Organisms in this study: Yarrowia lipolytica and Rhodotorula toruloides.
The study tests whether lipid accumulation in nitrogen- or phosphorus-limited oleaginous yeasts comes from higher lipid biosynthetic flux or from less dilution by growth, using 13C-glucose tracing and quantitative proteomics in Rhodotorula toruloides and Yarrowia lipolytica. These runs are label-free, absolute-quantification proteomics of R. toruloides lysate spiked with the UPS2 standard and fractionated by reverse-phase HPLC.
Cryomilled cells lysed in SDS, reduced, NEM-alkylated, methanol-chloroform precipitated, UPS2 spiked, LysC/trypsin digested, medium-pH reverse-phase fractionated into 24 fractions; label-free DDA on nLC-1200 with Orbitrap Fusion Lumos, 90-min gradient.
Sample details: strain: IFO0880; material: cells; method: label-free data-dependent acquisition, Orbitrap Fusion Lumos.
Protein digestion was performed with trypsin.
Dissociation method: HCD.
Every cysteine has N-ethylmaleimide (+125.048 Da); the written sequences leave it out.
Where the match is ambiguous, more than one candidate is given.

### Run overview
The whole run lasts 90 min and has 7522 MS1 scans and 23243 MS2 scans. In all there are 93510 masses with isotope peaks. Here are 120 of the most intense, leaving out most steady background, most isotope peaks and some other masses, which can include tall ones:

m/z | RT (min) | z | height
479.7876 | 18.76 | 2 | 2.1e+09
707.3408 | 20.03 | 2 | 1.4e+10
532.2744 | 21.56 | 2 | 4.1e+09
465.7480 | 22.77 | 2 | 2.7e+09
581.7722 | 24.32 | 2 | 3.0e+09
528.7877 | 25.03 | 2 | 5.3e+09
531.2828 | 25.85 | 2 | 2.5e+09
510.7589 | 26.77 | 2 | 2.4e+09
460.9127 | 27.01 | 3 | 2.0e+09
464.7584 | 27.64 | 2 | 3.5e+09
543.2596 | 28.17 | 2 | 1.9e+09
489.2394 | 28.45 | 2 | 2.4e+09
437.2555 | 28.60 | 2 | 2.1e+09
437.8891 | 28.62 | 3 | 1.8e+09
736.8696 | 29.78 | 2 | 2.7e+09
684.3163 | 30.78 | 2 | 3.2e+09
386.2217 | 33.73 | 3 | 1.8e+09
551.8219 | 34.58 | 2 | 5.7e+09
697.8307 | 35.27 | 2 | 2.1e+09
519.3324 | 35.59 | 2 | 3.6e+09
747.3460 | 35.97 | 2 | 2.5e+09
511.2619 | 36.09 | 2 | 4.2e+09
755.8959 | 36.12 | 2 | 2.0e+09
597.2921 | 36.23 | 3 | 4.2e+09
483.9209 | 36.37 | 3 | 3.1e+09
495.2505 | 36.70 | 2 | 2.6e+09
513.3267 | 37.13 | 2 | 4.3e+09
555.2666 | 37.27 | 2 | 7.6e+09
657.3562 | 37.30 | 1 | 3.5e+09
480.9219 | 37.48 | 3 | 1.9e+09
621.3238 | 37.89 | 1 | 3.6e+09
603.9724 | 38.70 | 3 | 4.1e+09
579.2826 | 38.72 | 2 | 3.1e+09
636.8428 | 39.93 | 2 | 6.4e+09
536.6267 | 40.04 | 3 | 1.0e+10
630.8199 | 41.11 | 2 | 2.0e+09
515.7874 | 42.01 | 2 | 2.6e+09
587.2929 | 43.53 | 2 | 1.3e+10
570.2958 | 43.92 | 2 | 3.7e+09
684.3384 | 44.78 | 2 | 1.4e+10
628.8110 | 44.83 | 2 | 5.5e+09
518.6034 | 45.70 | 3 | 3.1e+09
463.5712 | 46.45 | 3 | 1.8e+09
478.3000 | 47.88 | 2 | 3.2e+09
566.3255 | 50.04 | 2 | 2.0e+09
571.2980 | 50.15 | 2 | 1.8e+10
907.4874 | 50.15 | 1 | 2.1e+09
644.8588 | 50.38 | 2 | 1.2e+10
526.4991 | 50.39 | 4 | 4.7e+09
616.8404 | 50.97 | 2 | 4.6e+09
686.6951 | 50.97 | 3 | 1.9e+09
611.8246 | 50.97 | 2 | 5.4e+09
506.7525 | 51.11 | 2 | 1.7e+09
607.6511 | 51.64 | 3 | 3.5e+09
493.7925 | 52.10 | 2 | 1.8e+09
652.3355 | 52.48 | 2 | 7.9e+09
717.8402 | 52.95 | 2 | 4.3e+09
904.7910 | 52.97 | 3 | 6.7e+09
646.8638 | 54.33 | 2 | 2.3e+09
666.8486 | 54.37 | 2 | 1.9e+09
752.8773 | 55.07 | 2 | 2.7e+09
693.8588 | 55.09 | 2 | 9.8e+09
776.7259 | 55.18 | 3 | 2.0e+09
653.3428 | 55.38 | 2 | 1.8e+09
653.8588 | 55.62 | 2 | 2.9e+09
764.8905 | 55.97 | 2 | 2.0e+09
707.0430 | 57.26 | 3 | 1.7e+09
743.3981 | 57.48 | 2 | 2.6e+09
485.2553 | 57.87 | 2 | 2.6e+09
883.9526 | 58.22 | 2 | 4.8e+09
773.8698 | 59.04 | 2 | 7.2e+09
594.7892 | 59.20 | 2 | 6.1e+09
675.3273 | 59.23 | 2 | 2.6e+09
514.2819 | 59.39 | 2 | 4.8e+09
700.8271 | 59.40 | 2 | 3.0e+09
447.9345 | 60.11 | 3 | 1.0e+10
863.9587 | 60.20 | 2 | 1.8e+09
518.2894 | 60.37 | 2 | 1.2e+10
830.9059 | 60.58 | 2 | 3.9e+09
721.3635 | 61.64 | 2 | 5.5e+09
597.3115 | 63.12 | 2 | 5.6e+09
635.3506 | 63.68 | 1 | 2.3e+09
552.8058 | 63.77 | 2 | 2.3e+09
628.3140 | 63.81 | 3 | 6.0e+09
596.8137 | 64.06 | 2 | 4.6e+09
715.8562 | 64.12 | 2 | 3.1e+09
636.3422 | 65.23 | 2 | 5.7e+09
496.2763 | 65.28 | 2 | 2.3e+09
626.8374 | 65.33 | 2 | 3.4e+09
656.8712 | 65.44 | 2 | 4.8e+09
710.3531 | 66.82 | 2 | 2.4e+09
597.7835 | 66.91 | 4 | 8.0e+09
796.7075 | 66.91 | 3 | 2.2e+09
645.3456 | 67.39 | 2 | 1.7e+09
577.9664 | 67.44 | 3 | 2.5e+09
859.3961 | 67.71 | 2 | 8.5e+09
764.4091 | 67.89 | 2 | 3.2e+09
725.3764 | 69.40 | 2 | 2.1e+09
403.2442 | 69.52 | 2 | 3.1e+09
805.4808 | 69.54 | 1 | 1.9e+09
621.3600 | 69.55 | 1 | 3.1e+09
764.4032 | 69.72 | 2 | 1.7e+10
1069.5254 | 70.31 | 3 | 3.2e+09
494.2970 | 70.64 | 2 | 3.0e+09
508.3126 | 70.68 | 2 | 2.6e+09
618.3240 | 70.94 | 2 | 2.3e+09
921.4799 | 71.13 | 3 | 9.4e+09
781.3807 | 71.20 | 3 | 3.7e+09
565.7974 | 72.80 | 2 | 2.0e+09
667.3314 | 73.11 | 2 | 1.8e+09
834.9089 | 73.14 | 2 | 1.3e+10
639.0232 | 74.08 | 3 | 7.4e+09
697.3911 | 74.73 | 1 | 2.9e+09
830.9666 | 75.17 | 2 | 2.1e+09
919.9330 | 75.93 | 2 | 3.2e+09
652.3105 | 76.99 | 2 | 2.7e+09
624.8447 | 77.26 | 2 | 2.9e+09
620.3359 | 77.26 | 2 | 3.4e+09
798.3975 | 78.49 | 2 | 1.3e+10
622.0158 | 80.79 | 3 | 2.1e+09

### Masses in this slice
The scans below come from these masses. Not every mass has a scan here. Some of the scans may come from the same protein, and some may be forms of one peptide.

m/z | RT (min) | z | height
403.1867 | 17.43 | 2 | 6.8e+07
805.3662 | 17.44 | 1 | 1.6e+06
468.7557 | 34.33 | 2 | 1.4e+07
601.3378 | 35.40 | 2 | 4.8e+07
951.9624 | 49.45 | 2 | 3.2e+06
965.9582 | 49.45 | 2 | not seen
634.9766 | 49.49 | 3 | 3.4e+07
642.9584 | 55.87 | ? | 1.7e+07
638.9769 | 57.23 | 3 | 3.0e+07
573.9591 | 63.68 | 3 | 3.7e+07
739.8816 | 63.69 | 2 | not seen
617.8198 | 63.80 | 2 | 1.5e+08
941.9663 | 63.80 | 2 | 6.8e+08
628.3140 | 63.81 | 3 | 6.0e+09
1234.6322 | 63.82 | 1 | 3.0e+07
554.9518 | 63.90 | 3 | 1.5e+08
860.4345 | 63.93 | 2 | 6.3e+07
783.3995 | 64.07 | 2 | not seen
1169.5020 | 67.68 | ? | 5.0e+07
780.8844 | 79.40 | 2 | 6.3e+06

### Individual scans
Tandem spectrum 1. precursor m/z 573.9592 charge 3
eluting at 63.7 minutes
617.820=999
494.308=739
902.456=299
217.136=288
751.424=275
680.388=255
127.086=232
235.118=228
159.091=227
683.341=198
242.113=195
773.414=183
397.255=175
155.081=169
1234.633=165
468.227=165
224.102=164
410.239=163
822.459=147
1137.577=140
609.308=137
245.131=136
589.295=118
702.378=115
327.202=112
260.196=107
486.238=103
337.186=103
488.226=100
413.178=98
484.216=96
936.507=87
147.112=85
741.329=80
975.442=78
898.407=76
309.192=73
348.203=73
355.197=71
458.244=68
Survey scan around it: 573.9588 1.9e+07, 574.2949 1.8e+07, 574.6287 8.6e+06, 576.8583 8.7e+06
Peak identities:
147.112 y1
260.196 y2
397.255 y3
494.308 y4
680.388 y5
751.424 y6
822.459 y7
936.507 y8
1137.577 y11
1234.633 y12
617.820 y12++
683.341 y13++
155.081 b2
242.113 b3
355.197 b4
486.238 b5
898.407 b10
609.308 y12-NH3++
224.102 b3-H2O
337.186 b4-H2O
468.227 b5-H2O
127.086 a2
327.202 a4
458.244 a5
217.136 int LM-CO
235.118 int PH
245.131 int LM
348.203 int PHI
413.178 int PGGSN
484.216 int PGGSNA
159.091 immonium W
First choice: GPSLMPGGSNAAWPHIK
Confidence: 99%

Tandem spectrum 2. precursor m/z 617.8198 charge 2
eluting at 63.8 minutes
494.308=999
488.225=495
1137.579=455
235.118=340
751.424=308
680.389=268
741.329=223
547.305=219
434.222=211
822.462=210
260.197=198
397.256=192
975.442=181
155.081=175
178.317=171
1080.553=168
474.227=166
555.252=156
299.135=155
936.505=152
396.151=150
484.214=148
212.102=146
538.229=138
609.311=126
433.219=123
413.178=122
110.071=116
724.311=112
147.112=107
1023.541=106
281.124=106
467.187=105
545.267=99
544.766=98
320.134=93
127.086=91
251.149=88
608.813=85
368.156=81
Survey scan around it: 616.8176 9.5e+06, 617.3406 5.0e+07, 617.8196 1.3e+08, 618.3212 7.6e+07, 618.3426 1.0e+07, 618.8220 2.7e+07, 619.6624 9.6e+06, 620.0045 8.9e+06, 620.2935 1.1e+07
Compared with scan 1, this peptide measures about 485.23 Da lighter. Recurring here: scan 1's y2, y3, y4, y5, y6, y7, y8 and y11. Moved by the same mass: that scan's b10 to 413.178 (b5 here).
Peak identities:
147.112 y1
260.197 y2
397.256 y3
494.308 y4
680.389 y5
751.424 y6
822.462 y7
936.505 y8
1023.541 y9
1080.553 y10
1137.579 y11
155.081 b2
212.102 b3
299.135 b4
413.178 b5
484.214 b6
555.252 b7
741.329 b8
975.442 b10
488.225 b10++
544.766 b11++
281.124 b4-H2O
396.151 b5-NH3
467.187 b6-NH3
538.229 b7-NH3
724.311 b8-NH3
127.086 a2
608.813 precursor-H2O++
609.311 precursor-NH3++
235.118 int PH
251.149 int HI
110.071 immonium H
545.267 b11++ isotope
First choice: PGGSNAAWPHIK
Confidence: 99%

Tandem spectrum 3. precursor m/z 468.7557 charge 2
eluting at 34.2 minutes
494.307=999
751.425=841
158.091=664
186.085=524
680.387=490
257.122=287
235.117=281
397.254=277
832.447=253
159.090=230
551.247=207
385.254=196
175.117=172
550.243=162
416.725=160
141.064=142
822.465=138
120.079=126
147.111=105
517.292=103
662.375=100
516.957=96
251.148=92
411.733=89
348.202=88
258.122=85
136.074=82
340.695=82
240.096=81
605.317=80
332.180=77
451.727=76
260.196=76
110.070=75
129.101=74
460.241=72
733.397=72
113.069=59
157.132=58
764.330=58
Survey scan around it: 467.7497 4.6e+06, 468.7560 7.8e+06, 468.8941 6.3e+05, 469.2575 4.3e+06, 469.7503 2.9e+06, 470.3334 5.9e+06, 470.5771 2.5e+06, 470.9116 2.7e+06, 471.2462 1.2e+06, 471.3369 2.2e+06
Relative to scan 2, the neutral mass is about 298.13 Da lighter. The peaks in common include scan 2's y1, y2, y3, y4, y5, y6 and y7. Moved by the same mass: that scan's b6 to 186.085 (b2 here), b7 to 257.122 (b3 here).
Peak identities:
147.111 y1
260.196 y2
397.254 y3
494.307 y4
680.387 y5
340.695 y5++
751.425 y6
822.465 y7
411.733 y7++
186.085 b2
257.122 b3
129.101 y1-H2O
332.180 y5-NH3++
240.096 b3-NH3
158.091 a2
460.241 precursor-NH3++
235.117 int PH
251.148 int HI
258.122 int AW
348.202 int PHI
110.070 immonium H
159.090 immonium W
First choice: NAAWPHIK
Confidence: 99%

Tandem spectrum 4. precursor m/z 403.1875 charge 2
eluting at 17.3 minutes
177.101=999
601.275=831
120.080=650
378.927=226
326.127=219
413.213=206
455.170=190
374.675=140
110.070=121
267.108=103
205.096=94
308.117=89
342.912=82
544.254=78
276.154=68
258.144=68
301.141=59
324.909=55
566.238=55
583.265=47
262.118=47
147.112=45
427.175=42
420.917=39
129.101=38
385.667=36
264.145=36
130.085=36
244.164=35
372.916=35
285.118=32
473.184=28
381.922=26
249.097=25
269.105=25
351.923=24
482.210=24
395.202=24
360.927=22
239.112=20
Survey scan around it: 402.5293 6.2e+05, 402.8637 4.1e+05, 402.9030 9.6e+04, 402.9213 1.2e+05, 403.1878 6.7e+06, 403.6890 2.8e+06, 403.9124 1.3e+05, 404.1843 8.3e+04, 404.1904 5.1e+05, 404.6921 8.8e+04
Peak identities:
147.112 y1
276.154 y2
413.213 y3
544.254 y4
601.275 y5
301.141 y5++
374.675 y6++
205.096 b2
262.118 b3
129.101 y1-H2O
130.085 y1-NH3
258.144 y2-H2O
395.202 y3-H2O
583.265 y5-H2O
177.101 a2
239.112 int HE-CO
249.097 int HE-H2O
267.108 int HE
269.105 int MH
326.127 int GMH
455.170 int GMHE
110.070 immonium H
120.080 immonium F
First choice: GFGMHEK
Confidence: 99%

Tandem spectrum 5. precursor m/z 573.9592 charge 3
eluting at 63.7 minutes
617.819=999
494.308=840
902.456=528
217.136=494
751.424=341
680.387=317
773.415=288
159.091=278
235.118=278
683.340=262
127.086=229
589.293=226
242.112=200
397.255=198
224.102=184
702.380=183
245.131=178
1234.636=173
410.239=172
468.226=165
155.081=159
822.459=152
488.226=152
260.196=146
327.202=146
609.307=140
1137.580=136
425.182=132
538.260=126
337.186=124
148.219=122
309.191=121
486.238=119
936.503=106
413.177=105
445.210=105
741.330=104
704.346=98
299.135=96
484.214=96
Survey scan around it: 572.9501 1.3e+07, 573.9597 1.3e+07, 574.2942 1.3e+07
The same precursor as scan 1 and at about the same time. Shared peaks include that scan's y5, y6, y7, y8, y11, y12, y12++ and y13++.
Peak identities:
260.196 y2
397.255 y3
494.308 y4
680.387 y5
751.424 y6
822.459 y7
936.503 y8
1137.580 y11
1234.636 y12
617.819 y12++
683.340 y13++
155.081 b2
242.112 b3
486.238 b5
609.307 y12-NH3++
224.102 b3-H2O
337.186 b4-H2O
468.226 b5-H2O
127.086 a2
217.136 int LM-CO
235.118 int PH
245.131 int LM
299.135 int PGGS
413.177 int PGGSN
484.214 int PGGSNA
159.091 immonium W
First choice: GPSLMPGGSNAAWPHIK
Confidence: 99%

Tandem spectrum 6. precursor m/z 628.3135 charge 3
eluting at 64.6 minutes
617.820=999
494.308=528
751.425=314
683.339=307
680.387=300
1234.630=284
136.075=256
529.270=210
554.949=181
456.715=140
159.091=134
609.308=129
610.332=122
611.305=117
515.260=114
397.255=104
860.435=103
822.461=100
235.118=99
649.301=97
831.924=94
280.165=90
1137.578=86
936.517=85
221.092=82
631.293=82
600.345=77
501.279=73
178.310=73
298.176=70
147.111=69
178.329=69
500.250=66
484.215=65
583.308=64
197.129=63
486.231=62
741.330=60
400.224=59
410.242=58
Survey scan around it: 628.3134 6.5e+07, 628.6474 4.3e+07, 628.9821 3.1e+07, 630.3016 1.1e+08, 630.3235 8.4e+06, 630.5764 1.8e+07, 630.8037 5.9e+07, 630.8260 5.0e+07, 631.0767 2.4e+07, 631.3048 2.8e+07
Compared with scan 1, the neutral mass is about 163.06 Da heavier. The peaks in common include that scan's y4, y5, y6, y7, y11, y12, y12++ and y13++. Moved by the same mass: scan 1's b5 to 649.301 (b6 here).
Peak identities:
147.111 y1
397.255 y3
494.308 y4
680.387 y5
751.425 y6
822.461 y7
1137.578 y11
1234.630 y12
617.820 y12++
683.339 y13++
831.924 y16++
554.949 y16+++
860.435 y17++
221.092 b2
649.301 b6
609.308 y12-NH3++
500.250 b5-H2O
631.293 b6-H2O
235.118 int PH
280.165 int PSL-H2O
298.176 int PSL
484.215 int PGGSNA
136.075 immonium Y
159.091 immonium W
First choice: YGPSLMPGGSNAAWPHIK
Confidence: 99%

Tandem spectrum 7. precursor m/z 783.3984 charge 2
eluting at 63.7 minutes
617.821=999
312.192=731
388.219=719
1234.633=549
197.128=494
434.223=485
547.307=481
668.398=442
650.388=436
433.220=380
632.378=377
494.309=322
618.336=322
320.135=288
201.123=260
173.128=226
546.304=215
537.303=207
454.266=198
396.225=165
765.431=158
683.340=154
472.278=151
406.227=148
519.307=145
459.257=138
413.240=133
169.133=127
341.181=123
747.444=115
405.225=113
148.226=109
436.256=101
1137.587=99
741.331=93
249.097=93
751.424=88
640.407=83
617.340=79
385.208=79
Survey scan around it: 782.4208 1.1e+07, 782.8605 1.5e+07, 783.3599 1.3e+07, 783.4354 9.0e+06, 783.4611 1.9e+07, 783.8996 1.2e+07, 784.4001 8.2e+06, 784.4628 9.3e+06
Compared with scan 1, this peptide measures about 154.07 Da lighter. Shared peaks include that scan's y4, y6, y11, y12, y12++ and y13++. Moved by the same mass: scan 1's b4 to 201.123 (b2 here).
Peak identities:
494.309 y4
751.424 y6
1137.587 y11
1234.633 y12
617.821 y12++
683.340 y13++
201.123 b2
173.128 a2
First choice: SLMPGGSNAAWPHIK
Confidence: 85%

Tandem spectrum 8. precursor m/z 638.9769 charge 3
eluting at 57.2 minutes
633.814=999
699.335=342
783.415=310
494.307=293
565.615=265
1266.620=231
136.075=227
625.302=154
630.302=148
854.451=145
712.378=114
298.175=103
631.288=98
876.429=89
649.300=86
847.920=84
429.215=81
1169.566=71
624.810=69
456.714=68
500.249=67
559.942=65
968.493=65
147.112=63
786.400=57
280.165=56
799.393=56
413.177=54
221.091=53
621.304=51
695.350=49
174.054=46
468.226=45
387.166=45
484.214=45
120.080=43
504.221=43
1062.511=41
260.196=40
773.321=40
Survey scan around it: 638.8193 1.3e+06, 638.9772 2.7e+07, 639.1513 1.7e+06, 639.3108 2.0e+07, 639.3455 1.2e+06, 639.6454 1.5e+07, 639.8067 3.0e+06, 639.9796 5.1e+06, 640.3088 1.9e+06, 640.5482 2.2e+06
Relative to scan 6, the neutral mass is about 31.99 Da heavier. Recurring here: that scan's b2, b6, y1 and y4. Moved by the same mass: scan 6's y5 to 712.378, y6 to 783.415, y7 to 854.451, y11 to 1169.566, y12 to 1266.620.
Peak identities:
147.112 y1
260.196 y2
494.307 y4
712.378 y5
783.415 y6
854.451 y7
968.493 y8
1169.566 y11
1266.620 y12
633.814 y12++
699.335 y13++
799.393 y15++
847.920 y16++
565.615 y16+++
876.429 y17++
221.091 b2
649.300 b6
695.350 y5-NH3
624.810 y12-H2O++
625.302 y12-NH3++
387.166 b4-H2O
500.249 b5-H2O
631.288 b6-H2O
621.304 a6
280.165 int PSL-H2O
298.175 int PSL
413.177 int PGGSN
429.215 int PSLM
484.214 int PGGSNA
136.075 immonium Y
First choice: YGPSLMPGGSNAAW[+31.9898]PHIK
Confidence: 90%

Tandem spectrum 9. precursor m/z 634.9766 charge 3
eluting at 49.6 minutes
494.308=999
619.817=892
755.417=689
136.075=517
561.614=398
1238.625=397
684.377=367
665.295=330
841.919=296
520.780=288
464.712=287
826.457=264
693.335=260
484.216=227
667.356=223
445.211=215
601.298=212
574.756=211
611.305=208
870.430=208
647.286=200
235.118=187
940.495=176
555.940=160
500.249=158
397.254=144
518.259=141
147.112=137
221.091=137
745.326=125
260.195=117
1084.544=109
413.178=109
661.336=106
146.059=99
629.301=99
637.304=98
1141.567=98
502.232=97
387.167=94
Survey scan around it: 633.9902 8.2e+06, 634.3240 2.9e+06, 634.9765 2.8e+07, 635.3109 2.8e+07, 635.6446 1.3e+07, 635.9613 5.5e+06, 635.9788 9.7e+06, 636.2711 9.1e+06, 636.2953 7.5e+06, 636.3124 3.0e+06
Against scan 6, the neutral mass is about 19.99 Da heavier. Recurring here: that scan's b2, y1, y3 and y4. Shifted by that mass, divided by the ion's charge: scan 6's y13++ to 693.335, y16++ to 841.919, y16+++ to 561.614, y17++ to 870.430.
Peak identities:
147.112 y1
260.195 y2
397.254 y3
494.308 y4
684.377 y5
755.417 y6
826.457 y7
940.495 y8
1084.544 y10
1141.567 y11
1238.625 y12
619.817 y12++
693.335 y13++
841.919 y16++
561.614 y16+++
870.430 y17++
221.091 b2
518.259 b5
665.295 b6
667.356 y5-NH3
611.305 y12-NH3++
661.336 y13-CH4SO++
387.167 b4-H2O
500.249 b5-H2O
601.298 b6-CH4SO
647.286 b6-H2O
637.304 a6
629.301 precursor-NH3+++
235.118 int PH
413.178 int PGGSN
445.211 int PSLM[+15.9949]
484.216 int PGGSNA
136.075 immonium Y
First choice: YGPSLM[+15.9949]PGGSNAAW[+3.9949]PHIK
Confidence: 90%

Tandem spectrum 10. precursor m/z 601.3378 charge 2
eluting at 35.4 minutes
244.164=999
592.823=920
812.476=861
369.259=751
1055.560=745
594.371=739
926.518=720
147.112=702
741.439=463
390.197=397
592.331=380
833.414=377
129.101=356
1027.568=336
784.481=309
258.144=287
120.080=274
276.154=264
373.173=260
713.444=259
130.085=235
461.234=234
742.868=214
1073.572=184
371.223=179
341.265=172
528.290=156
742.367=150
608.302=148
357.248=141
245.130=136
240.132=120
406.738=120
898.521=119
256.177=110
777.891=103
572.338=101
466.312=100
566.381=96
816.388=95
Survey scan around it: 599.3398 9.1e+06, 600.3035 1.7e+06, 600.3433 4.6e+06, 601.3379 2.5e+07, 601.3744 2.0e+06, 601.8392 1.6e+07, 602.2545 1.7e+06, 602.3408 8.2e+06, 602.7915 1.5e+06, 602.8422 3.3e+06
Peak identities:
147.112 y1
276.154 y2
390.197 y3
461.234 y4
608.302 y5
833.414 y7
256.177 b2
369.259 b3
466.312 b4
594.371 b5
741.439 b6
371.223 b6++
812.476 b7
406.738 b7++
926.518 b8
1055.560 b9
528.290 b9++
129.101 y1-H2O
130.085 y1-NH3
258.144 y2-H2O
373.173 y3-NH3
816.388 y7-NH3
341.265 a3
713.444 a6
784.481 a7
898.521 a8
1027.568 a9
592.331 precursor-H2O++
592.823 precursor-NH3++
120.080 immonium F
First choice: RVLPQFANEK
Confidence: 99%

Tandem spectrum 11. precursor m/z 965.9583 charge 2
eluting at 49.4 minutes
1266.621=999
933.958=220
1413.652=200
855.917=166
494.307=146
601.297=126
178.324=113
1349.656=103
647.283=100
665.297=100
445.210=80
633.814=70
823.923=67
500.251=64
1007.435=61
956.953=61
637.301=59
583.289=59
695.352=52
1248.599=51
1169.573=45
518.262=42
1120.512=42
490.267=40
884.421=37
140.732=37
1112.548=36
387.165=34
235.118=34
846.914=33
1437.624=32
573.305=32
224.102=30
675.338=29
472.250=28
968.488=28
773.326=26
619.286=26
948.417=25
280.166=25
Peak identities:
494.307 y4
968.488 y8
1112.548 y10
1169.573 y11
1266.621 y12
633.814 y12++
1413.652 y13
855.917 y16++
884.421 y17++
518.262 b5
665.297 b6
1437.624 b14
695.352 y5-NH3
1248.599 y12-H2O
1349.656 y13-CH4SO
823.923 y16-CH4SO++
846.914 y16-H2O++
387.165 b4-H2O
500.251 b5-H2O
601.297 b6-CH4SO
647.283 b6-H2O
490.267 a5
637.301 a6
933.958 precursor-CH4SO++
956.953 precursor-H2O++
235.118 int PH
445.210 int PSLM[+15.9949]
First choice: YGPSLM[+15.9949]PGGSNAAW[+31.9898]PHIK
Confidence: 40%

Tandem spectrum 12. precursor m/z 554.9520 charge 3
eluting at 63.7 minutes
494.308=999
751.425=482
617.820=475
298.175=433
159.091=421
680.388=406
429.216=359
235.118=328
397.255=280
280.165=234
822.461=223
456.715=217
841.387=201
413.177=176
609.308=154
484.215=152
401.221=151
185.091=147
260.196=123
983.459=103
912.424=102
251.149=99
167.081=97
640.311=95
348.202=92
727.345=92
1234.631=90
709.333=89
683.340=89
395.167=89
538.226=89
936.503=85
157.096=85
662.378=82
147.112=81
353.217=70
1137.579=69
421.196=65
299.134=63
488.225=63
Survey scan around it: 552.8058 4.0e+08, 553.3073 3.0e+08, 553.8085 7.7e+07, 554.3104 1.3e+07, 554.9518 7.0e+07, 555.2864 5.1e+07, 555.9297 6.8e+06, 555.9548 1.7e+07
Compared with scan 1, this peptide measures about 57.02 Da lighter. Recurring here: scan 1's y5, y6, y7, y8, y11, y12, y12++ and y13++. Shifted by that mass: scan 1's b3 to 185.091 (b2 here), b4 to 298.175 (b3 here), b5 to 429.216 (b4 here), b10 to 841.387 (b9 here).
Peak identities:
147.112 y1
260.196 y2
397.255 y3
494.308 y4
680.388 y5
751.425 y6
822.461 y7
936.503 y8
1137.579 y11
1234.631 y12
617.820 y12++
683.340 y13++
185.091 b2
298.175 b3
429.216 b4
640.311 b7
727.345 b8
841.387 b9
912.424 b10
983.459 b11
609.308 y12-NH3++
167.081 b2-H2O
280.165 b3-H2O
709.333 b8-H2O
157.096 a2
401.221 a4
235.118 int PH
251.149 int HI
299.134 int PGGS
348.202 int PHI
413.177 int PGGSN
421.196 int WPH
484.215 int PGGSNA
159.091 immonium W
First choice: PSLMPGGSNAAWPHIK
Confidence: 99%

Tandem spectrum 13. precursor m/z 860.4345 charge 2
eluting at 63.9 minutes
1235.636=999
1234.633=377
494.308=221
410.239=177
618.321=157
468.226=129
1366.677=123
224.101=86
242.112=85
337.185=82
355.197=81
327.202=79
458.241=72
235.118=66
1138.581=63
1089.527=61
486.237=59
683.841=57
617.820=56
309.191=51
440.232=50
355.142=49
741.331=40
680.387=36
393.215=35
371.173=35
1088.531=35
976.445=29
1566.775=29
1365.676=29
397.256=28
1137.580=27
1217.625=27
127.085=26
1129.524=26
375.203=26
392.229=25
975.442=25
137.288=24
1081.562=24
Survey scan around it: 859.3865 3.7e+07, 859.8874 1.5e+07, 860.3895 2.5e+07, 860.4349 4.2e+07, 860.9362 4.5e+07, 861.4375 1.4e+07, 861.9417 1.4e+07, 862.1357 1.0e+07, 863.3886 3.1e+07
The same neutral mass as scan 1, in a different charge state and at about the same time. Shared peaks include scan 1's b4, b5, y3, y4, y5, y11, y12 and y12++.
Peak identities:
397.256 y3
494.308 y4
680.387 y5
1137.580 y11
1234.633 y12
617.820 y12++
1365.676 y13
242.112 b3
355.197 b4
486.237 b5
224.101 b3-H2O
337.185 b4-H2O
468.226 b5-H2O
127.085 a2
327.202 a4
458.241 a5
First choice: GPSLMPGGSNAAWPHIK
Confidence: 90%

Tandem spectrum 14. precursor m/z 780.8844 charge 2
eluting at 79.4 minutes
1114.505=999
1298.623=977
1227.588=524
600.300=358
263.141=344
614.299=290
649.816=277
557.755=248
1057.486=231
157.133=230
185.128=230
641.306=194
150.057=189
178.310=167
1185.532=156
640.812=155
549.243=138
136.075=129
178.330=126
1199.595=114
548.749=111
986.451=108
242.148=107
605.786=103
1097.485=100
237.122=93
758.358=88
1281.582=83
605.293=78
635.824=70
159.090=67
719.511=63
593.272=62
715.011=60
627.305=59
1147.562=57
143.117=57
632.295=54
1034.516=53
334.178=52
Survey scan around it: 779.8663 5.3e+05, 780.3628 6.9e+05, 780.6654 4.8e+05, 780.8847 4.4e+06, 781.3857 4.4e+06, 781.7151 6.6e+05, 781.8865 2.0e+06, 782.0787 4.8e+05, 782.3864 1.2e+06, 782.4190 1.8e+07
Peak identities:
150.057 y1
263.141 y2
334.178 y3
758.358 b6
986.451 b8
1057.486 b9
1114.505 b10
557.755 b10++
1227.588 b11
614.299 b11++
1298.623 b12
649.816 b12++
1097.485 b10-NH3
548.749 b10-H2O++
549.243 b10-NH3++
605.293 b11-H2O++
605.786 b11-NH3++
640.812 b12-H2O++
641.306 b12-NH3++
237.122 a2
1199.595 a11
157.133 int IA-CO
185.128 int IA
242.148 int AGI
136.075 immonium Y
159.090 immonium W
First choice: TYGWHLNNAGIALM
Confidence: 99%

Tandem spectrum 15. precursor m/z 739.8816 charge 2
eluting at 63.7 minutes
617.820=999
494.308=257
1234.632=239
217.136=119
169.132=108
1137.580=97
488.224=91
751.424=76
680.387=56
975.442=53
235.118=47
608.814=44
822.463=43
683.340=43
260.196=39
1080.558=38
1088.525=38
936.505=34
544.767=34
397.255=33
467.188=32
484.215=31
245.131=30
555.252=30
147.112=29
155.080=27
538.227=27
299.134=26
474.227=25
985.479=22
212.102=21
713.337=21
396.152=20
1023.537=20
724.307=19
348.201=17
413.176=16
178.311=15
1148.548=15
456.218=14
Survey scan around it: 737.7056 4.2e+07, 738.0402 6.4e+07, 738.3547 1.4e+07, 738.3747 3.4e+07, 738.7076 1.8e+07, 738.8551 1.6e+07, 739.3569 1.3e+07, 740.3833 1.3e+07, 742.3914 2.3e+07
Against scan 7, this peptide measures about 87.03 Da lighter. Recurring here: that scan's y4, y6, y11, y12, y12++ and y13++.
Peak identities:
147.112 y1
260.196 y2
397.255 y3
494.308 y4
680.387 y5
751.424 y6
822.463 y7
936.505 y8
1023.537 y9
1080.558 y10
1137.580 y11
1234.632 y12
617.820 y12++
683.340 y13++
245.131 b2
608.814 y12-H2O++
217.136 a2
155.080 int PG
212.102 int PGG
235.118 int PH
299.134 int PGGS
348.201 int PHI
413.176 int PGGSN
484.215 int PGGSNA
First choice: LMPGGSNAAWPHIK
Confidence: 99%

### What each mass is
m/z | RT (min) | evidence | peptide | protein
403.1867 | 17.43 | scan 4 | GFGMHEK | 6-phosphogluconate dehydrogenase, decarboxylating (A0A2T0A6H7)
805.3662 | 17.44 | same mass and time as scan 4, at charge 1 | GFGMHEK | 6-phosphogluconate dehydrogenase, decarboxylating (A0A2T0A6H7)
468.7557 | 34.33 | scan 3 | NAAWPHIK | 6-phosphogluconate dehydrogenase, decarboxylating (A0A2T0A6H7)
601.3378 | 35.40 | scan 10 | RVLPQFANEK | 6-phosphogluconate dehydrogenase, decarboxylating (A0A2T0A6H7)
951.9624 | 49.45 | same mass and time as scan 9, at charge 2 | YGPSLM[+15.9949]PGGSNAAW[+3.9949]PHIK | 6-phosphogluconate dehydrogenase, decarboxylating (A0A2T0A6H7)
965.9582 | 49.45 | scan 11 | YGPSLM[+15.9949]PGGSNAAW[+31.9898]PHIK (only a guess) | 6-phosphogluconate dehydrogenase, decarboxylating (A0A2T0A6H7), if the peptide is right
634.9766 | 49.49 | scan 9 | YGPSLM[+15.9949]PGGSNAAW[+3.9949]PHIK | 6-phosphogluconate dehydrogenase, decarboxylating (A0A2T0A6H7)
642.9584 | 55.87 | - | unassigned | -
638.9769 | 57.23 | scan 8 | YGPSLMPGGSNAAW[+31.9898]PHIK | 6-phosphogluconate dehydrogenase, decarboxylating (A0A2T0A6H7)
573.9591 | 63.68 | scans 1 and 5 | GPSLMPGGSNAAWPHIK | 6-phosphogluconate dehydrogenase, decarboxylating (A0A2T0A6H7)
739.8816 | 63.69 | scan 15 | LMPGGSNAAWPHIK | 6-phosphogluconate dehydrogenase, decarboxylating (A0A2T0A6H7)
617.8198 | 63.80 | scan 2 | PGGSNAAWPHIK | 6-phosphogluconate dehydrogenase, decarboxylating (A0A2T0A6H7)
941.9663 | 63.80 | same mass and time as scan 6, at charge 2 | YGPSLMPGGSNAAWPHIK | 6-phosphogluconate dehydrogenase, decarboxylating (A0A2T0A6H7)
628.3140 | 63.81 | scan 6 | YGPSLMPGGSNAAWPHIK | 6-phosphogluconate dehydrogenase, decarboxylating (A0A2T0A6H7)
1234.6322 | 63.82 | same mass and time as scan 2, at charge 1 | PGGSNAAWPHIK | 6-phosphogluconate dehydrogenase, decarboxylating (A0A2T0A6H7)
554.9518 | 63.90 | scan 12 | PSLMPGGSNAAWPHIK | 6-phosphogluconate dehydrogenase, decarboxylating (A0A2T0A6H7)
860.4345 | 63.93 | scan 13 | GPSLMPGGSNAAWPHIK | 6-phosphogluconate dehydrogenase, decarboxylating (A0A2T0A6H7)
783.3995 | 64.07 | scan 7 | SLMPGGSNAAWPHIK | 6-phosphogluconate dehydrogenase, decarboxylating (A0A2T0A6H7)
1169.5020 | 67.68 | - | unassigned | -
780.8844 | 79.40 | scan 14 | TYGWHLNNAGIALM | 6-phosphogluconate dehydrogenase, decarboxylating (A0A2T0A6H7)

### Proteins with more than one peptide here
- Scans 1, 2, 3, 4, 5, 6, 7, 8, 9, 10, 12, 13, 14 and 15: 10 peptides of 6-phosphogluconate dehydrogenase, decarboxylating (AAT19DRAFT_15167, A0A2T0A6H7). These scans cover residues 139-156, 209-215, 349-362 and 457-466 of its 491 residues. Scan 11 may belong here too.